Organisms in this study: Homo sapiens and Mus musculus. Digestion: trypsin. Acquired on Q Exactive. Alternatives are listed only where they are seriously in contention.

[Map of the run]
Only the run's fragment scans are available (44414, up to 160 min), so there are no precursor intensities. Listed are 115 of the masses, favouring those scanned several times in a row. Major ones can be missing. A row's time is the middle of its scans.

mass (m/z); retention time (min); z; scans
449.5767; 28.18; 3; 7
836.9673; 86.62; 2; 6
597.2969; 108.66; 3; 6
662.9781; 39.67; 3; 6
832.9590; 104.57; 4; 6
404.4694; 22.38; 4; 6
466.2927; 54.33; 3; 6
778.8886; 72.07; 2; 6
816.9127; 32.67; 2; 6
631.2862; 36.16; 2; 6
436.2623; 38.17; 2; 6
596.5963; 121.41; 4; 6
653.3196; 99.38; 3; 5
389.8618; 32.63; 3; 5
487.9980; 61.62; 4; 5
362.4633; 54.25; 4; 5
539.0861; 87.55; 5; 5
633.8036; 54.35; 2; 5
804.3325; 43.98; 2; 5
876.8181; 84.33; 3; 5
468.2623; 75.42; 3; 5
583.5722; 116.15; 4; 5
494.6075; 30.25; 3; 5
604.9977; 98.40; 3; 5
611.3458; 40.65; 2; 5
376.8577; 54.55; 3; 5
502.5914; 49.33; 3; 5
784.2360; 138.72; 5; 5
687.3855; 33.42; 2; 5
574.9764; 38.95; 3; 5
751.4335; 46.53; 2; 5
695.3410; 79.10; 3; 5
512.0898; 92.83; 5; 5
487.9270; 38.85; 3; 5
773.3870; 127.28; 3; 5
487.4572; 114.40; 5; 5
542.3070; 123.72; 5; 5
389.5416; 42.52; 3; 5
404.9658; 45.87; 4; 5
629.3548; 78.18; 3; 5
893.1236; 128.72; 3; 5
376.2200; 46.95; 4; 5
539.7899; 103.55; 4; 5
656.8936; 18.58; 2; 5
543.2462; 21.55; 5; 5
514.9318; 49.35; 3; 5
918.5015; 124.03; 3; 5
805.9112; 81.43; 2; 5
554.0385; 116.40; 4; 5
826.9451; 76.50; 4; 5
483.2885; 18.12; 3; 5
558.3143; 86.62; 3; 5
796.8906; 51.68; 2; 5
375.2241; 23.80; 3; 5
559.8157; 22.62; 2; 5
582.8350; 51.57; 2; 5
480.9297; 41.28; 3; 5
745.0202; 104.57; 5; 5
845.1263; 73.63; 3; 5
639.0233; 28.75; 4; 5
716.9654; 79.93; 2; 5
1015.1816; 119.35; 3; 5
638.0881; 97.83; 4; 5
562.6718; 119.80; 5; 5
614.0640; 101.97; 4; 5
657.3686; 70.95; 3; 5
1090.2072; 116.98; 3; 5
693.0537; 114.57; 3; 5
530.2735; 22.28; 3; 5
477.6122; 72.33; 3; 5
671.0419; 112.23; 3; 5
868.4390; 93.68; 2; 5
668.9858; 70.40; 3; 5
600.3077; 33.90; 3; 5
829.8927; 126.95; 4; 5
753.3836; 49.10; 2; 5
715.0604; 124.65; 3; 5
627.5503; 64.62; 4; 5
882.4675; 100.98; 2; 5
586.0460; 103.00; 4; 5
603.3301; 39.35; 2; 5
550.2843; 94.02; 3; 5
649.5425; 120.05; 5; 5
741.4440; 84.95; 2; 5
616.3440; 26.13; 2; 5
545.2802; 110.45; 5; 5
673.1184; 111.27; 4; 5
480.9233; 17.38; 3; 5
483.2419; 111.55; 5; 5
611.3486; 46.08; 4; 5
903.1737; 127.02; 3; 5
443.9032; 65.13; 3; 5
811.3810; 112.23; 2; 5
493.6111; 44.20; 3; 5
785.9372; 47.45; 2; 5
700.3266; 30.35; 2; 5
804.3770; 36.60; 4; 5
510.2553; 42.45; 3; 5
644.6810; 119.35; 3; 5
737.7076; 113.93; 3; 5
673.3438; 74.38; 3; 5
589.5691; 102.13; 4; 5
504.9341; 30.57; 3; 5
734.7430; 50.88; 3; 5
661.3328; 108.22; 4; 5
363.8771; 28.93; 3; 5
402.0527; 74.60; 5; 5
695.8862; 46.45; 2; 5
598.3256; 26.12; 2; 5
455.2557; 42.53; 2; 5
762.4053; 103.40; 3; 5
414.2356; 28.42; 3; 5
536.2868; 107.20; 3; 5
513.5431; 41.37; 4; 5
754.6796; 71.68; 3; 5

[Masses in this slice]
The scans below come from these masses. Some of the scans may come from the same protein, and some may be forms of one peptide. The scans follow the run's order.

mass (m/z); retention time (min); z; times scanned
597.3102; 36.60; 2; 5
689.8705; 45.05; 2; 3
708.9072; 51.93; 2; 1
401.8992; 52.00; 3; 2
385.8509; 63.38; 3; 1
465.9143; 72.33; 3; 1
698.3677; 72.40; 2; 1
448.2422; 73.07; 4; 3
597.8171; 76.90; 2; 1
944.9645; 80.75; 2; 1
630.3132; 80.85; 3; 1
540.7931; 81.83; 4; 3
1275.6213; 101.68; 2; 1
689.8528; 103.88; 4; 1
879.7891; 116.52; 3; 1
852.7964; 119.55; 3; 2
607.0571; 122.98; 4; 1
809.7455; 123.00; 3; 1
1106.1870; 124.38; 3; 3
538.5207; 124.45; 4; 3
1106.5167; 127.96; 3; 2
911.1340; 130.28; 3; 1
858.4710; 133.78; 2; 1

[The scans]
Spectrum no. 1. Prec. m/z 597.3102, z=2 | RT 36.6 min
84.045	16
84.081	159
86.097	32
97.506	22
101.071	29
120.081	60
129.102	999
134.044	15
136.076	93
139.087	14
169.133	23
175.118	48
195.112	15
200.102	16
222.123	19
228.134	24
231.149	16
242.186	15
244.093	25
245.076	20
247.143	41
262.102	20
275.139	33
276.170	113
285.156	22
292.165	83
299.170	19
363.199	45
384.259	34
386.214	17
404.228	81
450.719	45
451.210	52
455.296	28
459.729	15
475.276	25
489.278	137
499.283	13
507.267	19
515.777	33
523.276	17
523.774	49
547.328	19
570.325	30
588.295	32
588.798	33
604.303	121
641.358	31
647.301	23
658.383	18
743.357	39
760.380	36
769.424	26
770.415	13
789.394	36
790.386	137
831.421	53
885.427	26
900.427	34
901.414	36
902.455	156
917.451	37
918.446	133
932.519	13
Match: YKAALKADAQD [firm, 99%]
From: Small ribosomal subunit protein mS25 (MRPS25, P82663)
Assigned peaks:
84.045	16	Imm-Q-NH3
84.081	159	Imm-K-NH3
86.097	32	Imm-L/I
97.506	22	none
101.071	29	Imm-Q
120.081	60	none
129.102	999	none
134.044	15	y1
136.076	93	Imm-Y
139.087	14	none
169.133	23	none
175.118	48	none
195.112	15	none
200.102	16	none
222.123	19	none
228.134	24	none
231.149	16	none
242.186	15	none
244.093	25	y2-H2O
245.076	20	y2-NH3
247.143	41	none
262.102	20	y2
275.139	33	b2-NH3
276.170	113	none
285.156	22	none
292.165	83	b2
299.170	19	none
363.199	45	b3
384.259	34	internal KAAL
386.214	17	none
404.228	81	none
450.719	45	none
451.210	52	none
455.296	28	none
459.729	15	none
475.276	25	none
489.278	137	none
499.283	13	none
507.267	19	y10-NH3++
515.777	33	y10++
523.276	17	none
523.774	49	none
547.328	19	b5
570.325	30	none
588.295	32	none
588.798	33	precursor-NH3++
604.303	121	none
641.358	31	none
647.301	23	y6
658.383	18	b6-NH3
743.357	39	y7-NH3
760.380	36	y7
769.424	26	none
770.415	13	none
789.394	36	none
790.386	137	none
831.421	53	y8
885.427	26	y9-NH3
900.427	34	none
901.414	36	none
902.455	156	y9
917.451	37	none
918.446	133	none
932.519	13	b9

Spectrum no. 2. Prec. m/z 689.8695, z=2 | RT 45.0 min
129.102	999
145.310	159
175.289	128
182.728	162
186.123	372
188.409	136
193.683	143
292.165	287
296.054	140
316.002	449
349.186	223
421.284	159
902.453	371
Match: GKYKAALKADAQD [good, 90%]
From: Small ribosomal subunit protein mS25 (MRPS25, P82663)
Assigned peaks:
129.102	999	none
145.310	159	none
175.289	128	none
182.728	162	none
186.123	372	b2
188.409	136	none
193.683	143	none
292.165	287	none
296.054	140	none
316.002	449	none
349.186	223	b3
421.284	159	none
902.453	371	y9

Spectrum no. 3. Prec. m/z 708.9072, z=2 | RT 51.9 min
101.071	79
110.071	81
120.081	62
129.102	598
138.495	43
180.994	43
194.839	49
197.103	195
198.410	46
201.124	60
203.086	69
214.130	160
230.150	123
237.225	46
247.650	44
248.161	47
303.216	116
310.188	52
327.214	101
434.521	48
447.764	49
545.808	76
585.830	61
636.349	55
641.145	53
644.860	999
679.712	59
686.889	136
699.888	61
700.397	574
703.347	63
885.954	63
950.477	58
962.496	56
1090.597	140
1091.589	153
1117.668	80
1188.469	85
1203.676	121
Match: GRIPVNTRFQTK [good, 90%]
From: Dihydrolipoyl dehydrogenase, mitochondrial (DLD, P09622)
Assigned peaks:
101.071	79	Imm-Q
110.071	81	none
120.081	62	Imm-F
129.102	598	y1-H2O
138.495	43	none
180.994	43	none
194.839	49	none
197.103	195	b2-NH3
198.410	46	none
201.124	60	none
203.086	69	none
214.130	160	b2
230.150	123	y2-H2O
237.225	46	none
247.650	44	none
248.161	47	y2
303.216	116	none
310.188	52	b3-NH3
327.214	101	b3
434.521	48	none
447.764	49	b8++
545.808	76	y9++
585.830	61	none
636.349	55	none
641.145	53	none
644.860	999	none
679.712	59	none
686.889	136	none
699.888	61	none
700.397	574	precursor-NH3++
703.347	63	none
885.954	63	none
950.477	58	none
962.496	56	none
1090.597	140	y9
1091.589	153	none
1117.668	80	none
1188.469	85	none
1203.676	121	y10

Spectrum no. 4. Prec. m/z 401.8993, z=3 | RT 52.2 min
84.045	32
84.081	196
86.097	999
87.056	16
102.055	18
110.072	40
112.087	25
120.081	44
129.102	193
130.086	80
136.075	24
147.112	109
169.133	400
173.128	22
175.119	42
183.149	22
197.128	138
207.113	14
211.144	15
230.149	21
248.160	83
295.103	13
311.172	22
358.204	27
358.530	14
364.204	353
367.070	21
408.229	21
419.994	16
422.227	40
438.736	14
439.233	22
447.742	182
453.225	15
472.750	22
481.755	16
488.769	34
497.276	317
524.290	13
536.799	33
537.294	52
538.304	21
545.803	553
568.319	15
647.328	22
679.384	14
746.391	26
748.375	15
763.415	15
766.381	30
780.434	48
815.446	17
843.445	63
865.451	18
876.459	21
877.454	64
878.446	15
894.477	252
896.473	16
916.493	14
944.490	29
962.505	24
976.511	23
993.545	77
Match: IPVNTRFQTK [firm, 99%]
From: Dihydrolipoyl dehydrogenase, mitochondrial (DLD, P09622)
Assigned peaks:
84.045	32	Imm-Q-NH3
84.081	196	Imm-K-NH3
86.097	999	Imm-L/I
87.056	16	Imm-N
102.055	18	none
110.072	40	none
112.087	25	Imm-R-NH3
120.081	44	Imm-F
129.102	193	y1-H2O
130.086	80	y1-NH3
136.075	24	none
147.112	109	y1
169.133	400	internal PV-CO
173.128	22	none
175.119	42	none
183.149	22	a2
197.128	138	internal PV
207.113	14	none
211.144	15	b2
230.149	21	y2-H2O
248.160	83	y2
295.103	13	none
311.172	22	internal PVN
358.204	27	y3-H2O
358.530	14	none
364.204	353	y9+++
367.070	21	none
408.229	21	none
419.994	16	none
422.227	40	none
438.736	14	y7-H2O++
439.233	22	y7-NH3++
447.742	182	y7++
453.225	15	none
472.750	22	none
481.755	16	none
488.769	34	none
497.276	317	y8++
524.290	13	none
536.799	33	y9-H2O++
537.294	52	y9-NH3++
538.304	21	none
545.803	553	y9++
568.319	15	internal PVNTR
647.328	22	none
679.384	14	y5
746.391	26	none
748.375	15	none
763.415	15	y6-NH3
766.381	30	none
780.434	48	y6
815.446	17	none
843.445	63	none
865.451	18	none
876.459	21	y7-H2O
877.454	64	y7-NH3
878.446	15	none
894.477	252	y7
896.473	16	none
916.493	14	none
944.490	29	none
962.505	24	none
976.511	23	y8-NH3
993.545	77	y8

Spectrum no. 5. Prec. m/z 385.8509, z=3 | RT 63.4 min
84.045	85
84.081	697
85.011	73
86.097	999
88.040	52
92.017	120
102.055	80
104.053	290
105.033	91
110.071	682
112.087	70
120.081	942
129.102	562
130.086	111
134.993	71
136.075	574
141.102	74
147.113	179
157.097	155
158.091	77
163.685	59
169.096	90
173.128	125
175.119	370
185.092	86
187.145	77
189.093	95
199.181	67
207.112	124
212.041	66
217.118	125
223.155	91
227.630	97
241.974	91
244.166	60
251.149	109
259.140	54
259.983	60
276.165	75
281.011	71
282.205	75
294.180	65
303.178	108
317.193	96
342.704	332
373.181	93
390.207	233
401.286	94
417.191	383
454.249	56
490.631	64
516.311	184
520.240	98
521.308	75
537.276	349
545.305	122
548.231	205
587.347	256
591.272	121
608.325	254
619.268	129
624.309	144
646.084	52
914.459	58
Match: RMEMAFNTR [firm, 99%]
From: Neurolysin, mitochondrial (NLN, Q9BYT8)
Assigned peaks:
84.045	85	Imm-E-H2O
84.081	697	none
85.011	73	none
86.097	999	none
88.040	52	none
92.017	120	none
102.055	80	Imm-E
104.053	290	Imm-M
105.033	91	none
110.071	682	none
112.087	70	Imm-R-NH3
120.081	942	Imm-F
129.102	562	none
130.086	111	none
134.993	71	none
136.075	574	none
141.102	74	none
147.113	179	none
157.097	155	none
158.091	77	y1-NH3
163.685	59	none
169.096	90	none
173.128	125	none
175.119	370	y1
185.092	86	none
187.145	77	none
189.093	95	none
199.181	67	none
207.112	124	none
212.041	66	none
217.118	125	none
223.155	91	none
227.630	97	none
241.974	91	none
244.166	60	none
251.149	109	none
259.140	54	y2-NH3
259.983	60	none
276.165	75	y2
281.011	71	none
282.205	75	none
294.180	65	none
303.178	108	none
317.193	96	none
342.704	332	none
373.181	93	y3-NH3
390.207	233	y3
401.286	94	none
417.191	383	b3
454.249	56	none
490.631	64	none
516.311	184	none
520.240	98	a4
521.308	75	none
537.276	349	y4
545.305	122	none
548.231	205	b4
587.347	256	none
591.272	121	a5
608.325	254	none
619.268	129	b5
624.309	144	none
646.084	52	none
914.459	58	none

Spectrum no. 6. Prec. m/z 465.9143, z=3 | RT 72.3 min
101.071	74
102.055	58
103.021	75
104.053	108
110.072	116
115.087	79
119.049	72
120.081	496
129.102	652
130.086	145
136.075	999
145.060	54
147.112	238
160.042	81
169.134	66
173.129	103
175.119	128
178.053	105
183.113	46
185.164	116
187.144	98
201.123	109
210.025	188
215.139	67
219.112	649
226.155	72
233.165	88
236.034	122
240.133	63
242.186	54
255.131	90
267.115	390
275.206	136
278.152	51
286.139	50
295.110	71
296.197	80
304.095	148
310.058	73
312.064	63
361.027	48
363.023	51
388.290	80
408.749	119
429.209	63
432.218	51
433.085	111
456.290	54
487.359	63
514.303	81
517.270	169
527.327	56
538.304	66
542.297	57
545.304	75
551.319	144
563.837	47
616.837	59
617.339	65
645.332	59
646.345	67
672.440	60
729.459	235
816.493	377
Match: YMGDLSGGQVLKK [firm, 99%]
From: Heme oxygenase 2 (HMOX2, P30519)
Assigned peaks:
101.071	74	Imm-Q
102.055	58	none
103.021	75	none
104.053	108	Imm-M
110.072	116	none
115.087	79	none
119.049	72	none
120.081	496	none
129.102	652	y1-H2O
130.086	145	y1-NH3
136.075	999	Imm-Y
145.060	54	none
147.112	238	y1
160.042	81	none
169.134	66	none
173.129	103	none
175.119	128	none
178.053	105	none
183.113	46	none
185.164	116	none
187.144	98	none
201.123	109	none
210.025	188	none
215.139	67	none
219.112	649	none
226.155	72	none
233.165	88	none
236.034	122	none
240.133	63	none
242.186	54	none
255.131	90	none
267.115	390	a2
275.206	136	y2
278.152	51	none
286.139	50	internal GDL
295.110	71	b2
296.197	80	none
304.095	148	internal MGD
310.058	73	none
312.064	63	none
361.027	48	none
363.023	51	none
388.290	80	y3
408.749	119	y8++
429.209	63	none
432.218	51	none
433.085	111	none
456.290	54	y9-H2O++
487.359	63	y4
514.303	81	none
517.270	169	none
527.327	56	none
538.304	66	none
542.297	57	none
545.304	75	none
551.319	144	y11++
563.837	47	none
616.837	59	y12++
617.339	65	y12++ M+1
645.332	59	none
646.345	67	none
672.440	60	y6
729.459	235	y7
816.493	377	y8

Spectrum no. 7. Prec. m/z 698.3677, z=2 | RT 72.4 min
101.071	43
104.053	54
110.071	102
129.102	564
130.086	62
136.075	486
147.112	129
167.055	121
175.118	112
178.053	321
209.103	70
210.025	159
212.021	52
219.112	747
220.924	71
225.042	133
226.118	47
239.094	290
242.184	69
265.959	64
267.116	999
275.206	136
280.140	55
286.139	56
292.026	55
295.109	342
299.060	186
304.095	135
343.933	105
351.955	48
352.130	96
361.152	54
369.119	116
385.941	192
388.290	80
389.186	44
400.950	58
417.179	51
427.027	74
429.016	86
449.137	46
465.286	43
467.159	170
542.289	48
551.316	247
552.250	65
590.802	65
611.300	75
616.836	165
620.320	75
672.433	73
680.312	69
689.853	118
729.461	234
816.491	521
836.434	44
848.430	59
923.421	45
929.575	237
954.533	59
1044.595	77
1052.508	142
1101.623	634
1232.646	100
The same neutral mass as scan 6, in a different charge state and at about the same time. Recurring here: scan 6's y1, y2, y3, y6, y7, y8, y11++ and y12++.
Match: YMGDLSGGQVLKK [firm, 99%]
From: Heme oxygenase 2 (HMOX2, P30519)
Assigned peaks:
101.071	43	Imm-Q
104.053	54	Imm-M
110.071	102	none
129.102	564	y1-H2O
130.086	62	y1-NH3
136.075	486	Imm-Y
147.112	129	y1
167.055	121	none
175.118	112	none
178.053	321	none
209.103	70	none
210.025	159	none
212.021	52	none
219.112	747	none
220.924	71	none
225.042	133	none
226.118	47	none
239.094	290	none
242.184	69	internal LK
265.959	64	none
267.116	999	a2
275.206	136	y2
280.140	55	none
286.139	56	internal GDL
292.026	55	none
295.109	342	b2
299.060	186	none
304.095	135	internal MGD
343.933	105	none
351.955	48	none
352.130	96	b3
361.152	54	none
369.119	116	none
385.941	192	none
388.290	80	y3
389.186	44	none
400.950	58	none
417.179	51	internal MGDL
427.027	74	none
429.016	86	none
449.137	46	none
465.286	43	y9++
467.159	170	b4
542.289	48	none
551.316	247	y11++
552.250	65	none
590.802	65	none
611.300	75	none
616.836	165	y12++
620.320	75	none
672.433	73	y6
680.312	69	none
689.853	118	precursor-NH3++
729.461	234	y7
816.491	521	y8
836.434	44	none
848.430	59	none
923.421	45	none
929.575	237	y9
954.533	59	none
1044.595	77	y10
1052.508	142	none
1101.623	634	y11
1232.646	100	y12

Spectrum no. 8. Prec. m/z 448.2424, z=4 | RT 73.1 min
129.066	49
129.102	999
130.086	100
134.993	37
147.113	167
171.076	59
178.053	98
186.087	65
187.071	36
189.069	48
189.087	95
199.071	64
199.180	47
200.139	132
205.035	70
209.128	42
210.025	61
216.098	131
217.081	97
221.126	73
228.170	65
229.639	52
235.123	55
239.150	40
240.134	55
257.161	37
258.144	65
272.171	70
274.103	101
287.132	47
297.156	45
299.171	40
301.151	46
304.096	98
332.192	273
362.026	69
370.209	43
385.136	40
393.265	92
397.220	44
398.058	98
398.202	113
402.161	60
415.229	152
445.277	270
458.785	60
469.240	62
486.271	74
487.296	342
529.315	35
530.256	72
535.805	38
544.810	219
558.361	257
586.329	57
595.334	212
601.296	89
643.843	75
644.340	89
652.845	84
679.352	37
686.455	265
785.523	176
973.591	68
Match: AKTNADTDGMVKILGQK [firm, 99%]
From: Dihydrolipoyl dehydrogenase, mitochondrial (DLD, P09622)
Assigned peaks:
129.066	49	none
129.102	999	y1-H2O
130.086	100	y1-NH3
134.993	37	none
147.113	167	y1
171.076	59	none
178.053	98	none
186.087	65	internal NA
187.071	36	internal AD
189.069	48	internal GM
189.087	95	internal DT-CO
199.071	64	internal DT-H2O
199.180	47	none
200.139	132	b2
205.035	70	none
209.128	42	none
210.025	61	none
216.098	131	internal TN
217.081	97	internal DT
221.126	73	none
228.170	65	internal VK
229.639	52	none
235.123	55	b5-NH3++
239.150	40	none
240.134	55	none
257.161	37	y2-H2O
258.144	65	y2-NH3
272.171	70	none
274.103	101	internal TDG
287.132	47	internal TNA
297.156	45	none
299.171	40	internal LGQ
301.151	46	b6++
304.096	98	internal DGM
332.192	273	y3
362.026	69	none
370.209	43	none
385.136	40	none
393.265	92	y7++
397.220	44	y11+++
398.058	98	none
398.202	113	b4-NH3
402.161	60	internal TNAD
415.229	152	b4
445.277	270	y4
458.785	60	y8++
469.240	62	b5-NH3
486.271	74	b5
487.296	342	y9++
529.315	35	none
530.256	72	none
535.805	38	y10-H2O++
544.810	219	y10++
558.361	257	y5
586.329	57	y11-H2O++
595.334	212	y11++
601.296	89	b6
643.843	75	y12-H2O++
644.340	89	y12-H2O++ M+1
652.845	84	y12++
679.352	37	none
686.455	265	y6
785.523	176	y7
973.591	68	y9

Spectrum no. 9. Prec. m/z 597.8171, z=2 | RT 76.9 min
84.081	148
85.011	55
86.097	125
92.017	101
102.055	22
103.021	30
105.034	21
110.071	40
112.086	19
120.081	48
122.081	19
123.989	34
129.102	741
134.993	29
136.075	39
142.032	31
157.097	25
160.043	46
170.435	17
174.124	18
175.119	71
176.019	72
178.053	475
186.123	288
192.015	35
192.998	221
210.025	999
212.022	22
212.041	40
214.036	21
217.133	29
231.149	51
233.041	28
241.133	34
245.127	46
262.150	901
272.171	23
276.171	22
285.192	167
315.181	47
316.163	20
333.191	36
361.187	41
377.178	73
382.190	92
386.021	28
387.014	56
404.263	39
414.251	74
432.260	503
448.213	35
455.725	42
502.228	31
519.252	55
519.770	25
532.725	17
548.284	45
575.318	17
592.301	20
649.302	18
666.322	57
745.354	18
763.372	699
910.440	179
Match: VGKFPFAAN[+0.9840]SR [firm, 99%]
From: Dihydrolipoyl dehydrogenase, mitochondrial (DLD, P09622)
Assigned peaks:
84.081	148	Imm-K-NH3
85.011	55	none
86.097	125	none
92.017	101	none
102.055	22	none
103.021	30	none
105.034	21	none
110.071	40	none
112.086	19	Imm-R-NH3
120.081	48	Imm-F
122.081	19	none
123.989	34	none
129.102	741	a2
134.993	29	none
136.075	39	none
142.032	31	none
157.097	25	b2
160.043	46	none
170.435	17	none
174.124	18	none
175.119	71	y1
176.019	72	none
178.053	475	none
186.123	288	internal GK
192.015	35	none
192.998	221	none
210.025	999	none
212.022	22	none
212.041	40	none
214.036	21	none
217.133	29	none
231.149	51	none
233.041	28	none
241.133	34	none
245.127	46	y2-NH3
262.150	901	y2
272.171	23	none
276.171	22	internal KF
285.192	167	b3
315.181	47	none
316.163	20	internal PFA
333.191	36	internal GKF
361.187	41	none
377.178	73	y3
382.190	92	y7++
386.021	28	none
387.014	56	none
404.263	39	a4
414.251	74	b4-H2O
432.260	503	b4
448.213	35	y4
455.725	42	y8++
502.228	31	y5-NH3
519.252	55	y5
519.770	25	y9++
532.725	17	none
548.284	45	y10++
575.318	17	none
592.301	20	none
649.302	18	none
666.322	57	y6
745.354	18	none
763.372	699	y7
910.440	179	y8

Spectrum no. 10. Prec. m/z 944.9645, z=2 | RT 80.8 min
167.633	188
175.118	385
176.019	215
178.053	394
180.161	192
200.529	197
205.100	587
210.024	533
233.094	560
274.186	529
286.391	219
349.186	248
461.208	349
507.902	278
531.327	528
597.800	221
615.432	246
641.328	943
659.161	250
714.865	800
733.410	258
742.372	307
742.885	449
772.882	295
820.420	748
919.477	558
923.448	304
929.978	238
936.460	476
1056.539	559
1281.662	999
Match: TMLDFPQHVSSDKEVR [firm, 99%]
From: Neurolysin, mitochondrial (NLN, Q9BYT8)
Assigned peaks:
167.633	188	none
175.118	385	y1
176.019	215	none
178.053	394	none
180.161	192	none
200.529	197	none
205.100	587	a2
210.024	533	none
233.094	560	b2
274.186	529	y2
286.391	219	none
349.186	248	none
461.208	349	b4
507.902	278	none
531.327	528	y4
597.800	221	none
615.432	246	none
641.328	943	y11++
659.161	250	none
714.865	800	y12++
733.410	258	none
742.372	307	none
742.885	449	none
772.882	295	none
820.420	748	y7
919.477	558	y8
923.448	304	none
929.978	238	none
936.460	476	precursor-NH3++
1056.539	559	y9
1281.662	999	y11

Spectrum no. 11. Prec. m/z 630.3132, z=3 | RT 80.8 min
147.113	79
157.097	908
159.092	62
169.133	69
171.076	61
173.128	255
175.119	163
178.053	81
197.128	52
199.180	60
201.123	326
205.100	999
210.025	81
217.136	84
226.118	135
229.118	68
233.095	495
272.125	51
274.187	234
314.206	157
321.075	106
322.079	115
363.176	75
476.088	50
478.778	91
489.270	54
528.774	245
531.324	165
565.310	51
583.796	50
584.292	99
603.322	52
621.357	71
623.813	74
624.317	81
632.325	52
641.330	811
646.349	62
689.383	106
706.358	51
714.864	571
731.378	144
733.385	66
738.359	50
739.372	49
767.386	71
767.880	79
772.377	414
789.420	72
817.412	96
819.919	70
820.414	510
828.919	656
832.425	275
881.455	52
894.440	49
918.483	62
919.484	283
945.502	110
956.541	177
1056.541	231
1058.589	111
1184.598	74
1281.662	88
The same neutral mass as scan 10, in a different charge state and at about the same time. Shared peaks include scan 10's y2, y4, y7, y8, y9, y11, y11++ and y12++.
Match: TMLDFPQHVSSDKEVR [firm, 99%]
From: Neurolysin, mitochondrial (NLN, Q9BYT8)
Assigned peaks:
147.113	79	none
157.097	908	none
159.092	62	none
169.133	69	none
171.076	61	none
173.128	255	none
175.119	163	y1
178.053	81	none
197.128	52	none
199.180	60	none
201.123	326	internal LD-CO
205.100	999	a2
210.025	81	none
217.136	84	none
226.118	135	internal PQ
229.118	68	internal LD
233.095	495	b2
272.125	51	none
274.187	234	y2
314.206	157	none
321.075	106	none
322.079	115	none
363.176	75	internal PQH
476.088	50	none
478.778	91	none
489.270	54	none
528.774	245	y9++
531.324	165	y4
565.310	51	none
583.796	50	y10-H2O++
584.292	99	y10-NH3++
603.322	52	none
621.357	71	none
623.813	74	none
624.317	81	none
632.325	52	y11-H2O++
641.330	811	y11++
646.349	62	y5
689.383	106	none
706.358	51	y12-NH3++
714.864	571	y12++
731.378	144	none
733.385	66	y6
738.359	50	none
739.372	49	none
767.386	71	none
767.880	79	none
772.377	414	y13++
789.420	72	none
817.412	96	none
819.919	70	y14-H2O++
820.414	510	y7
828.919	656	y14++
832.425	275	none
881.455	52	none
894.440	49	y15++
918.483	62	none
919.484	283	y8
945.502	110	none
956.541	177	none
1056.541	231	y9
1058.589	111	none
1184.598	74	y10
1281.662	88	y11

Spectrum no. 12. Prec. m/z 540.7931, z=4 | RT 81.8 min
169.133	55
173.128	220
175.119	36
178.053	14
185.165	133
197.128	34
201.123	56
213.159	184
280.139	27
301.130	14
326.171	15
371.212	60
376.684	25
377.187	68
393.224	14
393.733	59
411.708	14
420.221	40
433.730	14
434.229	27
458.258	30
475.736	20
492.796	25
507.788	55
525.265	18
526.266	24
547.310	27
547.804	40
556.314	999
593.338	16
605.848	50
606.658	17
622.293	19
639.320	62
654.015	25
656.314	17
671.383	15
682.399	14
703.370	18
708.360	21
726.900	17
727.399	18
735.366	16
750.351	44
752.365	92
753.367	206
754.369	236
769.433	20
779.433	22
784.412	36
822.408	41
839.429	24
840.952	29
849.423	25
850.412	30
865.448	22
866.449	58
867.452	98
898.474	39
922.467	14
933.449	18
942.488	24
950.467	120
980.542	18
Match: SIAAHLDNQVPVESPRAISR [firm, 99%]
From: Small ribosomal subunit protein mS29 (DAP3, P51398)
Assigned peaks:
169.133	55	internal VP-CO
173.128	220	a2
175.119	36	y1
178.053	14	none
185.165	133	none
197.128	34	internal VP
201.123	56	b2
213.159	184	none
280.139	27	internal AAH
301.130	14	none
326.171	15	internal PVE
371.212	60	y10+++
376.684	25	none
377.187	68	none
393.224	14	internal IAAH
393.733	59	y7++
411.708	14	b8++
420.221	40	none
433.730	14	none
434.229	27	none
458.258	30	y8++
475.736	20	b9++
492.796	25	none
507.788	55	y9++
525.265	18	none
526.266	24	none
547.310	27	y10-H2O++
547.804	40	y10-NH3++
556.314	999	y10++
593.338	16	b6
605.848	50	y11++
606.658	17	y16+++
622.293	19	none
639.320	62	none
654.015	25	y18+++
656.314	17	none
671.383	15	none
682.399	14	y6-NH3
703.370	18	none
708.360	21	b7
726.900	17	y13++
727.399	18	y13++ M+1
735.366	16	none
750.351	44	none
752.365	92	none
753.367	206	none
754.369	236	none
769.433	20	y7-NH3
779.433	22	none
784.412	36	y14++
822.408	41	b8
839.429	24	none
840.952	29	y15++
849.423	25	none
850.412	30	none
865.448	22	none
866.449	58	none
867.452	98	none
898.474	39	y8-NH3
922.467	14	a9
933.449	18	b9-NH3
942.488	24	none
950.467	120	b9
980.542	18	none

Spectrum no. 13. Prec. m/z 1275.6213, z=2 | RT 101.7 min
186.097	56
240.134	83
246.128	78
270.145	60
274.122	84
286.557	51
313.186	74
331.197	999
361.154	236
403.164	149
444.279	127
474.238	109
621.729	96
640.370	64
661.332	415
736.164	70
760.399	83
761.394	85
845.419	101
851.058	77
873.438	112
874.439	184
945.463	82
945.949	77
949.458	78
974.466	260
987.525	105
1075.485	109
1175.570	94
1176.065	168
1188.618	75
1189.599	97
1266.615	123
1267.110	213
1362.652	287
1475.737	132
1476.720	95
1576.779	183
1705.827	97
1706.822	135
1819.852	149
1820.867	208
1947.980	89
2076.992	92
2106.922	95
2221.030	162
Match: TVC[+57.0215]IEKNETLGGTC[+57.0215]LNVGC[+57.0215]IPSK [firm, 99%]
From: Dihydrolipoyl dehydrogenase, mitochondrial (DLD, P09622)
Assigned peaks:
186.097	56	none
240.134	83	none
246.128	78	internal C[+57.0215]I-CO
270.145	60	none
274.122	84	internal C[+57.0215]I
286.557	51	none
313.186	74	y3-H2O
331.197	999	y3
361.154	236	b3
403.164	149	internal C[+57.0215]IE
444.279	127	y4
474.238	109	b4
621.729	96	none
640.370	64	none
661.332	415	y6
736.164	70	none
760.399	83	y7
761.394	85	none
845.419	101	b7
851.058	77	none
873.438	112	none
874.439	184	y8
945.463	82	b17++
945.949	77	none
949.458	78	none
974.466	260	b8
987.525	105	y9
1075.485	109	none
1175.570	94	y21++
1176.065	168	y21++ M+1
1188.618	75	none
1189.599	97	none
1266.615	123	precursor-H2O++
1267.110	213	precursor-NH3++
1362.652	287	y13
1475.737	132	y14
1476.720	95	none
1576.779	183	y15
1705.827	97	y16
1706.822	135	y16 M+1
1819.852	149	y17
1820.867	208	y17 M+1
1947.980	89	y18
2076.992	92	y19
2106.922	95	b19
2221.030	162	none

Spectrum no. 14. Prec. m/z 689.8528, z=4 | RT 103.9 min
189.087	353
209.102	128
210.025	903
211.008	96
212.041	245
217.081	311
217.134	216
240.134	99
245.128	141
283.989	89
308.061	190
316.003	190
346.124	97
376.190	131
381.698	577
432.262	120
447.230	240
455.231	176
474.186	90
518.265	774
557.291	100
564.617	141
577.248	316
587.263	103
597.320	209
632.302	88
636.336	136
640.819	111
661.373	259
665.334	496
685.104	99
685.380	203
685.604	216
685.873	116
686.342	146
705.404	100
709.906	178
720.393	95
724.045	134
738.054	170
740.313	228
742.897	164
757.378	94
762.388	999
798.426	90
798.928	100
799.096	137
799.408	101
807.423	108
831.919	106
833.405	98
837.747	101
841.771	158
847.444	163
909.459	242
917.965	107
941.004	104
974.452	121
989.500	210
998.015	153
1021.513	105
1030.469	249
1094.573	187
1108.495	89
Match: SEEQLKEEGIEYKVGKFPFAANSR [firm, 99%]
From: Dihydrolipoyl dehydrogenase, mitochondrial (DLD, P09622)
Assigned peaks:
189.087	353	a2
209.102	128	none
210.025	903	none
211.008	96	none
212.041	245	none
217.081	311	b2
217.134	216	none
240.134	99	none
245.128	141	y2-NH3
283.989	89	none
308.061	190	none
316.003	190	none
346.124	97	b3
376.190	131	y3
381.698	577	y7++
432.262	120	internal VGKF
447.230	240	y4
455.231	176	y8++
474.186	90	b4
518.265	774	y5
557.291	100	none
564.617	141	none
577.248	316	none
587.263	103	b5
597.320	209	y11++
632.302	88	none
636.336	136	none
640.819	111	none
661.373	259	y12++
665.334	496	y6
685.104	99	none
685.380	203	none
685.604	216	precursor-NH3++++
685.873	116	none
686.342	146	none
705.404	100	none
709.906	178	none
720.393	95	none
724.045	134	y19+++
738.054	170	none
740.313	228	none
742.897	164	y13++
757.378	94	none
762.388	999	y7
798.426	90	y14-H2O++
798.928	100	y14-H2O++ M+1
799.096	137	none
799.408	101	none
807.423	108	y14++
831.919	106	b14++
833.405	98	none
837.747	101	none
841.771	158	none
847.444	163	y22+++
909.459	242	y8
917.965	107	none
941.004	104	none
974.452	121	none
989.500	210	b17-NH3++
998.015	153	b17++
1021.513	105	y18++
1030.469	249	b9
1094.573	187	y10
1108.495	89	none

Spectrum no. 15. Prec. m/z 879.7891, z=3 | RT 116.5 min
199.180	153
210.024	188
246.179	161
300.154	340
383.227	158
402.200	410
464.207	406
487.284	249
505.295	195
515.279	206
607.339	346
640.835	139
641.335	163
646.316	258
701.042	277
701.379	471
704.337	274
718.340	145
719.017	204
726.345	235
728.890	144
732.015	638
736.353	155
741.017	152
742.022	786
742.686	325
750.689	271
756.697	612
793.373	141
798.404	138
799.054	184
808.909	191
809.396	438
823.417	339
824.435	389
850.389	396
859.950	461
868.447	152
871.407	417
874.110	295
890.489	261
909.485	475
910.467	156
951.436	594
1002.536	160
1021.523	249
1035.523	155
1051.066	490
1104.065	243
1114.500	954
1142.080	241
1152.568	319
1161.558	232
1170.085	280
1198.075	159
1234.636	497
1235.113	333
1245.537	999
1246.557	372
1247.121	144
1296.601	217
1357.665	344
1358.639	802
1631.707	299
Match: GIEMSEVRLNLDKMMEQKSTAVK [good, 90%]
From: Dihydrolipoyl dehydrogenase, mitochondrial (DLD, P09622)
Assigned peaks:
199.180	153	none
210.024	188	none
246.179	161	y2
300.154	340	b3
383.227	158	none
402.200	410	none
464.207	406	none
487.284	249	y5-H2O
505.295	195	y5
515.279	206	none
607.339	346	none
640.835	139	y11++
641.335	163	y11++ M+1
646.316	258	none
701.042	277	none
701.379	471	none
704.337	274	none
718.340	145	none
719.017	204	none
726.345	235	none
728.890	144	none
732.015	638	none
736.353	155	none
741.017	152	none
742.022	786	none
742.686	325	none
750.689	271	none
756.697	612	none
793.373	141	none
798.404	138	none
799.054	184	none
808.909	191	b14++
809.396	438	none
823.417	339	none
824.435	389	none
850.389	396	none
859.950	461	none
868.447	152	y15++
871.407	417	none
874.110	295	precursor-NH3+++
890.489	261	y8
909.485	475	none
910.467	156	none
951.436	594	none
1002.536	160	none
1021.523	249	y9
1035.523	155	none
1051.066	490	none
1104.065	243	y19++
1114.500	954	none
1142.080	241	none
1152.568	319	y10
1161.558	232	none
1170.085	280	none
1198.075	159	none
1234.636	497	none
1235.113	333	none
1245.537	999	none
1246.557	372	none
1247.121	144	none
1296.601	217	none
1357.665	344	b12
1358.639	802	none
1631.707	299	none

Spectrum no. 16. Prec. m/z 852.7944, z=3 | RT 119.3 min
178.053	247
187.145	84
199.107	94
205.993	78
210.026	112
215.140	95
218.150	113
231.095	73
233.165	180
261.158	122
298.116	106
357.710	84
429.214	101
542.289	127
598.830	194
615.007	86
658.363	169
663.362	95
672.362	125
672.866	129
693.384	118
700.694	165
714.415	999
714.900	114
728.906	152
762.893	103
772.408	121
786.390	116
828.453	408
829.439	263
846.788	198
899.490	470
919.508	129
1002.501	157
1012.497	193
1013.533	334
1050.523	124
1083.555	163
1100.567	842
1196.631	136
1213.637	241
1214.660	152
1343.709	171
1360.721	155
Match: APTEEGKKELLFLSNANPSLLER [good, 90%]
From: Small ribosomal subunit protein mS29 (DAP3, P51398)
Assigned peaks:
178.053	247	none
187.145	84	none
199.107	94	internal PT
205.993	78	none
210.026	112	none
215.140	95	none
218.150	113	none
231.095	73	internal TE
233.165	180	internal LF-CO
261.158	122	internal LF
298.116	106	none
357.710	84	y6++
429.214	101	none
542.289	127	b10++
598.830	194	b11++
615.007	86	none
658.363	169	none
663.362	95	b12-H2O++
672.362	125	b12++
672.866	129	b12++ M+1
693.384	118	none
700.694	165	none
714.415	999	y6
714.900	114	none
728.906	152	b13++
762.893	103	none
772.408	121	b14++
786.390	116	none
828.453	408	y7
829.439	263	b15++
846.788	198	precursor-H2O+++
899.490	470	y8
919.508	129	none
1002.501	157	none
1012.497	193	none
1013.533	334	y9
1050.523	124	none
1083.555	163	b10
1100.567	842	y10
1196.631	136	b11
1213.637	241	y11
1214.660	152	none
1343.709	171	b12
1360.721	155	y12

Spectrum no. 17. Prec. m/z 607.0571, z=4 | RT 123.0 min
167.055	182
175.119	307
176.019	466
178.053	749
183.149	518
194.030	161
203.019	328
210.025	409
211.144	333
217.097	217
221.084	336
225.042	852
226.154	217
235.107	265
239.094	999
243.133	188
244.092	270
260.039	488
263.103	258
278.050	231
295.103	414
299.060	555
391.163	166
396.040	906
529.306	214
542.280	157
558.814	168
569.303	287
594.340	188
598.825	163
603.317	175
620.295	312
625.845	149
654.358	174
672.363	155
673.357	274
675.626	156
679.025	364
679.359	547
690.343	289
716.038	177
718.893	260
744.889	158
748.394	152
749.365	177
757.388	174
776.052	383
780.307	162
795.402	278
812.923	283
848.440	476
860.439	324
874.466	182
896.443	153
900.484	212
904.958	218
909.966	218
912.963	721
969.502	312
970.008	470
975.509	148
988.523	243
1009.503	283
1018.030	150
Match: FDQPLEASTWLKNFKTTNER [firm, 99%]
From: Small ribosomal subunit protein mS29 (DAP3, P51398)
Assigned peaks:
167.055	182	none
175.119	307	y1
176.019	466	none
178.053	749	none
183.149	518	none
194.030	161	none
203.019	328	none
210.025	409	none
211.144	333	none
217.097	217	none
221.084	336	none
225.042	852	none
226.154	217	none
235.107	265	a2
239.094	999	none
243.133	188	none
244.092	270	none
260.039	488	none
263.103	258	b2
278.050	231	none
295.103	414	none
299.060	555	none
391.163	166	b3
396.040	906	none
529.306	214	none
542.280	157	y13+++
558.814	168	none
569.303	287	y9++
594.340	188	none
598.825	163	none
603.317	175	none
620.295	312	y5
625.845	149	y10++
654.358	174	none
672.363	155	none
673.357	274	none
675.626	156	none
679.025	364	y17+++
679.359	547	y17+++ M+1
690.343	289	none
716.038	177	none
718.893	260	y11++
744.889	158	none
748.394	152	y6
749.365	177	none
757.388	174	none
776.052	383	none
780.307	162	none
795.402	278	none
812.923	283	y13++
848.440	476	y14++
860.439	324	none
874.466	182	none
896.443	153	none
900.484	212	none
904.958	218	none
909.966	218	none
912.963	721	y15++
969.502	312	y16++
970.008	470	y16++ M+1
975.509	148	none
988.523	243	none
1009.503	283	y8
1018.030	150	y17++

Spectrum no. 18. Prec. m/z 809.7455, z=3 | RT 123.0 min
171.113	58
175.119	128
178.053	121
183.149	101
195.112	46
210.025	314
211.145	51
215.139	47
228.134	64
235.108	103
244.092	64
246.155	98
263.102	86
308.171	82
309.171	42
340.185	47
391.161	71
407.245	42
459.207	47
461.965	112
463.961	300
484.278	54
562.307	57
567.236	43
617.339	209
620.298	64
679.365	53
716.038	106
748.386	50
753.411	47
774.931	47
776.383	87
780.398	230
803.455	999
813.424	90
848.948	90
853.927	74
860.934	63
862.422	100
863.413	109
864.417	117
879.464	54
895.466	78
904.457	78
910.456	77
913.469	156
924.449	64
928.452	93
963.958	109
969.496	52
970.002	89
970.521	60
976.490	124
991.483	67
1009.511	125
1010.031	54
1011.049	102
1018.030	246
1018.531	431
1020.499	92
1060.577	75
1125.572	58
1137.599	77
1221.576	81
Match: FDQPLEASTWLKNFKTTNER selected as M+2 [good, 90%]
From: Small ribosomal subunit protein mS29 (DAP3, P51398)
Assigned peaks:
171.113	58	none
175.119	128	y1
178.053	121	none
183.149	101	none
195.112	46	none
210.025	314	none
211.145	51	none
215.139	47	none
228.134	64	none
235.108	103	a2
244.092	64	none
246.155	98	none
263.102	86	b2
308.171	82	none
309.171	42	none
340.185	47	internal PLE
391.161	71	b3
407.245	42	none
459.207	47	none
461.965	112	none
463.961	300	none
484.278	54	none
562.307	57	none
567.236	43	none
617.339	209	none
620.298	64	y5
679.365	53	none
716.038	106	none
748.386	50	y6
753.411	47	none
774.931	47	none
776.383	87	none
780.398	230	none
803.455	999	none
813.424	90	none
848.948	90	none
853.927	74	none
860.934	63	none
862.422	100	none
863.413	109	none
864.417	117	none
879.464	54	none
895.466	78	y7
904.457	78	y15-NH3++
910.456	77	none
913.469	156	none
924.449	64	none
928.452	93	none
963.958	109	none
969.496	52	y16++
970.002	89	y16++ M+1
970.521	60	none
976.490	124	none
991.483	67	none
1009.511	125	y8
1010.031	54	none
1011.049	102	none
1018.030	246	y17++
1018.531	431	y17++ M+1
1020.499	92	none
1060.577	75	none
1125.572	58	none
1137.599	77	y9
1221.576	81	none

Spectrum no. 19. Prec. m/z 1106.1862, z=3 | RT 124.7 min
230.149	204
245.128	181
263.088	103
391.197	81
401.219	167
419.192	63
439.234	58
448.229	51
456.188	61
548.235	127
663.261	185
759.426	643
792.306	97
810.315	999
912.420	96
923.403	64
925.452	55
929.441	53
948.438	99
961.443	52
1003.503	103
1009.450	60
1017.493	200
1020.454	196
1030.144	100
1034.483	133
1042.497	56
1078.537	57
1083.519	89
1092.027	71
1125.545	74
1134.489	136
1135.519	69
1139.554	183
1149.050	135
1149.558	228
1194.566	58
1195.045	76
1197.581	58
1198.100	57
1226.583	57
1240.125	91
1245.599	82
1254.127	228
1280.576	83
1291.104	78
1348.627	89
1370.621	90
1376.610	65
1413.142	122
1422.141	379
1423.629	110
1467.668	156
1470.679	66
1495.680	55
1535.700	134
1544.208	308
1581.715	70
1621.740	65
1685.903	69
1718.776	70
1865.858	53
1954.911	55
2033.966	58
Match: TKPFPWGDGNHTLFHNPHVNPLPTGYEDE [firm, 99%]
From: Cytochrome c oxidase subunit 6A1, mitochondrial (COX6A1, P12074)
Assigned peaks:
230.149	204	b2
245.128	181	internal PF
263.088	103	y2
391.197	81	none
401.219	167	none
419.192	63	internal PTGY
439.234	58	none
448.229	51	internal NPHV
456.188	61	internal PWGD
548.235	127	internal PTGYE
663.261	185	internal PTGYED
759.426	643	none
792.306	97	y7-H2O
810.315	999	y7
912.420	96	b8-NH3
923.403	64	y8
925.452	55	b16++
929.441	53	b8
948.438	99	none
961.443	52	none
1003.503	103	none
1009.450	60	none
1017.493	200	none
1020.454	196	y9
1030.144	100	none
1034.483	133	none
1042.497	56	b18++
1078.537	57	none
1083.519	89	b19-NH3++
1092.027	71	b19++
1125.545	74	none
1134.489	136	y10
1135.519	69	none
1139.554	183	none
1149.050	135	b20++
1149.558	228	b20++ M+1
1194.566	58	y21++
1195.045	76	none
1197.581	58	b21++
1198.100	57	none
1226.583	57	none
1240.125	91	none
1245.599	82	b22-NH3++
1254.127	228	b22++
1280.576	83	y23++
1291.104	78	none
1348.627	89	none
1370.621	90	y12
1376.610	65	none
1413.142	122	y25-H2O++
1422.141	379	y25++
1423.629	110	none
1467.668	156	y13
1470.679	66	none
1495.680	55	y26++
1535.700	134	y27-NH3++
1544.208	308	y27++
1581.715	70	y14
1621.740	65	none
1685.903	69	none
1718.776	70	y15
1865.858	53	y16
1954.911	55	none
2033.966	58	none

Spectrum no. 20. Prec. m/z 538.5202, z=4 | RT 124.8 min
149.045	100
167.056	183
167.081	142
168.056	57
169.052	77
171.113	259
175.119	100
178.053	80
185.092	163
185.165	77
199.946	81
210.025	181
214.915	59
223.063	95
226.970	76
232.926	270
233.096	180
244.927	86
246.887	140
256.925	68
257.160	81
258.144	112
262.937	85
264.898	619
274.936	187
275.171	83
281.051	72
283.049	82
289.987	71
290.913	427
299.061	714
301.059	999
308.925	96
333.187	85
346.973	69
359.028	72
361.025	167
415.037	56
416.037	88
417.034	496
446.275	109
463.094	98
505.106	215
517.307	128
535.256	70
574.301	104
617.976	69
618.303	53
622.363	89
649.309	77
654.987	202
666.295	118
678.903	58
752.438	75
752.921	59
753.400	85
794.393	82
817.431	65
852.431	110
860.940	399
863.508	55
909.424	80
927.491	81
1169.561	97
Match: GIEMSEVRLNLDKMMEQK [firm, 99%]
From: Dihydrolipoyl dehydrogenase, mitochondrial (DLD, P09622)
Assigned peaks:
149.045	100	none
167.056	183	none
167.081	142	none
168.056	57	none
169.052	77	none
171.113	259	b2
175.119	100	none
178.053	80	none
185.092	163	none
185.165	77	none
199.946	81	none
210.025	181	none
214.915	59	none
223.063	95	none
226.970	76	none
232.926	270	none
233.096	180	none
244.927	86	none
246.887	140	none
256.925	68	none
257.160	81	y2-H2O
258.144	112	y2-NH3
262.937	85	none
264.898	619	none
274.936	187	none
275.171	83	y2
281.051	72	none
283.049	82	none
289.987	71	none
290.913	427	none
299.061	714	none
301.059	999	none
308.925	96	none
333.187	85	none
346.973	69	none
359.028	72	none
361.025	167	none
415.037	56	none
416.037	88	none
417.034	496	none
446.275	109	none
463.094	98	none
505.106	215	none
517.307	128	none
535.256	70	y4
574.301	104	y14+++
617.976	69	y15+++
618.303	53	none
622.363	89	none
649.309	77	none
654.987	202	none
666.295	118	y5
678.903	58	none
752.438	75	none
752.921	59	none
753.400	85	none
794.393	82	y6
817.431	65	y13++
852.431	110	y14-NH3++
860.940	399	y14++
863.508	55	none
909.424	80	y7
927.491	81	none
1169.561	97	none

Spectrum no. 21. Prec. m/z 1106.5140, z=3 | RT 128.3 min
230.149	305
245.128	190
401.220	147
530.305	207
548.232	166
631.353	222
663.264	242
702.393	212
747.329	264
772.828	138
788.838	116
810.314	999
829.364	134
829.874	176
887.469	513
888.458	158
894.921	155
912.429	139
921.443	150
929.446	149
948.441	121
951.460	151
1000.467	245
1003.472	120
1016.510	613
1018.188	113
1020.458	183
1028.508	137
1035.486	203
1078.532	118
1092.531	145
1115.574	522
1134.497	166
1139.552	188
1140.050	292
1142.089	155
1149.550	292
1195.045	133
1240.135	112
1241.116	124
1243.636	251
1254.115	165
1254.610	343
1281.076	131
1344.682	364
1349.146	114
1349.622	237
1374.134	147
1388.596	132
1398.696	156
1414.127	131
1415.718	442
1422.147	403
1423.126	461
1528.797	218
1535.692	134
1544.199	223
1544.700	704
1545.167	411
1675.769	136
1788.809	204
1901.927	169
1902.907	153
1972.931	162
Match: TKPFPWGDGNHTLFHN[+0.9840]PHVNPLPTGYEDE [tentative, 45%]; TKPFPWGDGN[+0.9840]HTLFHNPHVNPLPTGYEDE [speculative, 35%]
The peaks do not settle the modification site.
From: Cytochrome c oxidase subunit 6A1, mitochondrial (COX6A1, P12074), if the peptide is right
Assigned peaks for the first candidate:
230.149	305	b2
245.128	190	none
401.220	147	none
530.305	207	none
548.232	166	internal PTGYE
631.353	222	none
663.264	242	internal PTGYED
702.393	212	none
747.329	264	none
772.828	138	none
788.838	116	none
810.314	999	y7
829.364	134	none
829.874	176	none
887.469	513	none
888.458	158	none
894.921	155	none
912.429	139	b8-NH3
921.443	150	none
929.446	149	b8
948.441	121	none
951.460	151	none
1000.467	245	none
1003.472	120	none
1016.510	613	none
1018.188	113	none
1020.458	183	y9
1028.508	137	none
1035.486	203	none
1078.532	118	none
1092.531	145	b19++
1115.574	522	none
1134.497	166	y10
1139.552	188	none
1140.050	292	none
1142.089	155	none
1149.550	292	b20++
1195.045	133	y21++
1240.135	112	none
1241.116	124	none
1243.636	251	none
1254.115	165	none
1254.610	343	b22++
1281.076	131	y23++
1344.682	364	b24-H2O++
1349.146	114	none
1349.622	237	none
1374.134	147	y24++
1388.596	132	none
1398.696	156	none
1414.127	131	y25-NH3++
1415.718	442	none
1422.147	403	none
1423.126	461	none
1528.797	218	none
1535.692	134	y27-H2O++
1544.199	223	none
1544.700	704	y27++
1545.167	411	none
1675.769	136	none
1788.809	204	none
1901.927	169	none
1902.907	153	none
1972.931	162	none

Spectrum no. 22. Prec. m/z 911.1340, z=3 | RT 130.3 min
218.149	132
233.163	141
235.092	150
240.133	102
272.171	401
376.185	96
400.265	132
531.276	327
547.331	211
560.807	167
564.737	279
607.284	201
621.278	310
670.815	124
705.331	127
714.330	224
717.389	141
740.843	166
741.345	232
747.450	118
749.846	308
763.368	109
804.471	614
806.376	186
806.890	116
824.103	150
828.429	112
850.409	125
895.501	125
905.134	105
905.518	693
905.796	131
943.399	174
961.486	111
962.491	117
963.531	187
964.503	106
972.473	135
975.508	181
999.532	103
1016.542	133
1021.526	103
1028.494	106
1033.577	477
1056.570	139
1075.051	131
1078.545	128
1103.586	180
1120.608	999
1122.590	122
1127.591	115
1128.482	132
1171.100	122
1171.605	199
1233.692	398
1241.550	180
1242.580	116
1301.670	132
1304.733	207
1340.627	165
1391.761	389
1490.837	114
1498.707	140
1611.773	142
Match: MMKNDWHGGAIVSALSQTGSLFKPR [firm, 99%]
From: Small ribosomal subunit protein mS29 (DAP3, P51398)
Assigned peaks:
218.149	132	none
233.163	141	none
235.092	150	a2
240.133	102	none
272.171	401	y2
376.185	96	none
400.265	132	y3
531.276	327	none
547.331	211	y4
560.807	167	y10++
564.737	279	b10++
607.284	201	none
621.278	310	b11++
670.815	124	b12++
705.331	127	b13-H2O++
714.330	224	b13++
717.389	141	none
740.843	166	b14-H2O++
741.345	232	b14-H2O++ M+1
747.450	118	y6
749.846	308	b14++
763.368	109	none
804.471	614	y7
806.376	186	none
806.890	116	none
824.103	150	none
828.429	112	none
850.409	125	none
895.501	125	none
905.134	105	precursor-H2O+++
905.518	693	y8
905.796	131	none
943.399	174	b7
961.486	111	none
962.491	117	none
963.531	187	y19++
964.503	106	none
972.473	135	none
975.508	181	none
999.532	103	none
1016.542	133	y9-NH3
1021.526	103	none
1028.494	106	none
1033.577	477	y9
1056.570	139	y20++
1075.051	131	none
1078.545	128	none
1103.586	180	y10-NH3
1120.608	999	y10
1122.590	122	none
1127.591	115	none
1128.482	132	b10
1171.100	122	y22++
1171.605	199	y22++ M+1
1233.692	398	y11
1241.550	180	b11
1242.580	116	none
1301.670	132	none
1304.733	207	y12
1340.627	165	b12
1391.761	389	y13
1490.837	114	y14
1498.707	140	b14
1611.773	142	b15

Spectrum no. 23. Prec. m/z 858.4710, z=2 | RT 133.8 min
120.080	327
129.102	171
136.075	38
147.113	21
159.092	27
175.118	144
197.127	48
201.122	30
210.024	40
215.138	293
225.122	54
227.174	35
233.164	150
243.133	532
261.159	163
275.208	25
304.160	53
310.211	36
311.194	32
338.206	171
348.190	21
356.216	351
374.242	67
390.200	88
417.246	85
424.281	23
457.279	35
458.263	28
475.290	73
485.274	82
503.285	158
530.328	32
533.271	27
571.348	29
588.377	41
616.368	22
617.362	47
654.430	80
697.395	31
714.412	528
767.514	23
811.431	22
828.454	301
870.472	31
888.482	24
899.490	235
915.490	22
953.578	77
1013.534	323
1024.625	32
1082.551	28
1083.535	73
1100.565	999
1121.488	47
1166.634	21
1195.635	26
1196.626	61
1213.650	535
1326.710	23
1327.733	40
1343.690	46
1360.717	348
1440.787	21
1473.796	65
Against scan 16, the neutral mass is about 840.43 Da lighter. Shared peaks include scan 16's y6, y7, y8, y9, y10, y11 and y12. Shifted by that mass: that scan's b12 to 503.285 (b4 here).
Match: ELLFLSNANPSLLER [firm, 99%]
From: Small ribosomal subunit protein mS29 (DAP3, P51398)
Assigned peaks:
120.080	327	Imm-F
129.102	171	none
136.075	38	none
147.113	21	none
159.092	27	none
175.118	144	y1
197.127	48	none
201.122	30	internal LS
210.024	40	none
215.138	293	a2
225.122	54	b2-H2O
227.174	35	internal LL
233.164	150	internal LF-CO
243.133	532	b2
261.159	163	internal LF
275.208	25	none
304.160	53	y2
310.211	36	none
311.194	32	none
338.206	171	b3-H2O
348.190	21	internal FLS
356.216	351	b3
374.242	67	internal LLF
390.200	88	none
417.246	85	y3
424.281	23	none
457.279	35	none
458.263	28	none
475.290	73	a4
485.274	82	b4-H2O
503.285	158	b4
530.328	32	y4
533.271	27	none
571.348	29	none
588.377	41	a5
616.368	22	b5
617.362	47	y5
654.430	80	none
697.395	31	none
714.412	528	y6
767.514	23	none
811.431	22	y7-NH3
828.454	301	y7
870.472	31	b8-H2O
888.482	24	b8
899.490	235	y8
915.490	22	none
953.578	77	none
1013.534	323	y9
1024.625	32	none
1082.551	28	b10-NH3
1083.535	73	y10-NH3
1100.565	999	y10
1121.488	47	none
1166.634	21	none
1195.635	26	y11-H2O
1196.626	61	y11-NH3
1213.650	535	y11
1326.710	23	none
1327.733	40	none
1343.690	46	y12-NH3
1360.717	348	y12
1440.787	21	none
1473.796	65	y13
Probably co-isolated: TFSHELSDFGLESTAGEIPVVAIR, charge 3, m/z 859.11; its peaks: y6 654.430, y7 767.514, y9 953.578, b10 1121.488

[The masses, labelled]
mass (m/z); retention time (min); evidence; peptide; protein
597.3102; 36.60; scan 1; YKAALKADAQD; MRPS25
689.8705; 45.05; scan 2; GKYKAALKADAQD; MRPS25
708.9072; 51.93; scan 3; GRIPVNTRFQTK; DLD
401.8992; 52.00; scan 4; IPVNTRFQTK; DLD
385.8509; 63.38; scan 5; RMEMAFNTR; NLN
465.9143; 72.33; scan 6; YMGDLSGGQVLKK; HMOX2
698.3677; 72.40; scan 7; YMGDLSGGQVLKK; HMOX2
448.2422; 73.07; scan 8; AKTNADTDGMVKILGQK; DLD
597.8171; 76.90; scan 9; VGKFPFAAN[+0.9840]SR; DLD
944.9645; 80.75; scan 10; TMLDFPQHVSSDKEVR; NLN
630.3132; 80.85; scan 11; TMLDFPQHVSSDKEVR; NLN
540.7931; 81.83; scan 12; SIAAHLDNQVPVESPRAISR; DAP3
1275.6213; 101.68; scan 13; TVC[+57.0215]IEKNETLGGTC[+57.0215]LNVGC[+57.0215]IPSK; DLD
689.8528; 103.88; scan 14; SEEQLKEEGIEYKVGKFPFAANSR; DLD
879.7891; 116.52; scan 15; GIEMSEVRLNLDKMMEQKSTAVK; DLD
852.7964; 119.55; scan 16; APTEEGKKELLFLSNANPSLLER; DAP3
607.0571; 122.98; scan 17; FDQPLEASTWLKNFKTTNER; DAP3
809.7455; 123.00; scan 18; FDQPLEASTWLKNFKTTNER selected as M+2; DAP3
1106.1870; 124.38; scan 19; TKPFPWGDGNHTLFHNPHVNPLPTGYEDE; COX6A1
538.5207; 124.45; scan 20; GIEMSEVRLNLDKMMEQK; DLD
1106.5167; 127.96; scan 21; TKPFPWGDGNHTLFHN[+0.9840]PHVNPLPTGYEDE (only a guess); COX6A1, if the peptide is right
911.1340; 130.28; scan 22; MMKNDWHGGAIVSALSQTGSLFKPR; DAP3
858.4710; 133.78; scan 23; ELLFLSNANPSLLER; DAP3

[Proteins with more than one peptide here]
- Scans 1 and 2: 2 peptides of Small ribosomal subunit protein mS25 (MRPS25, P82663). These scans cover residues 161-173 of its 173 residues.
- Scans 3, 4, 8, 9, 13, 14, 15 and 20: 8 peptides of Dihydrolipoyl dehydrogenase, mitochondrial (DLD, P09622). These scans cover residues 67-89, 110-132, 335-346 and 405-445 of its 509 residues.
- Scans 5, 10 and 11: 2 peptides of Neurolysin, mitochondrial (NLN, Q9BYT8). These scans cover residues 104-119 and 263-271 of its 704 residues.
- Scans 12, 16, 17, 18, 22 and 23: 5 peptides of Small ribosomal subunit protein mS29 (DAP3, P51398). These scans cover residues 31-50, 178-197, 296-320 and 371-393 of its 398 residues.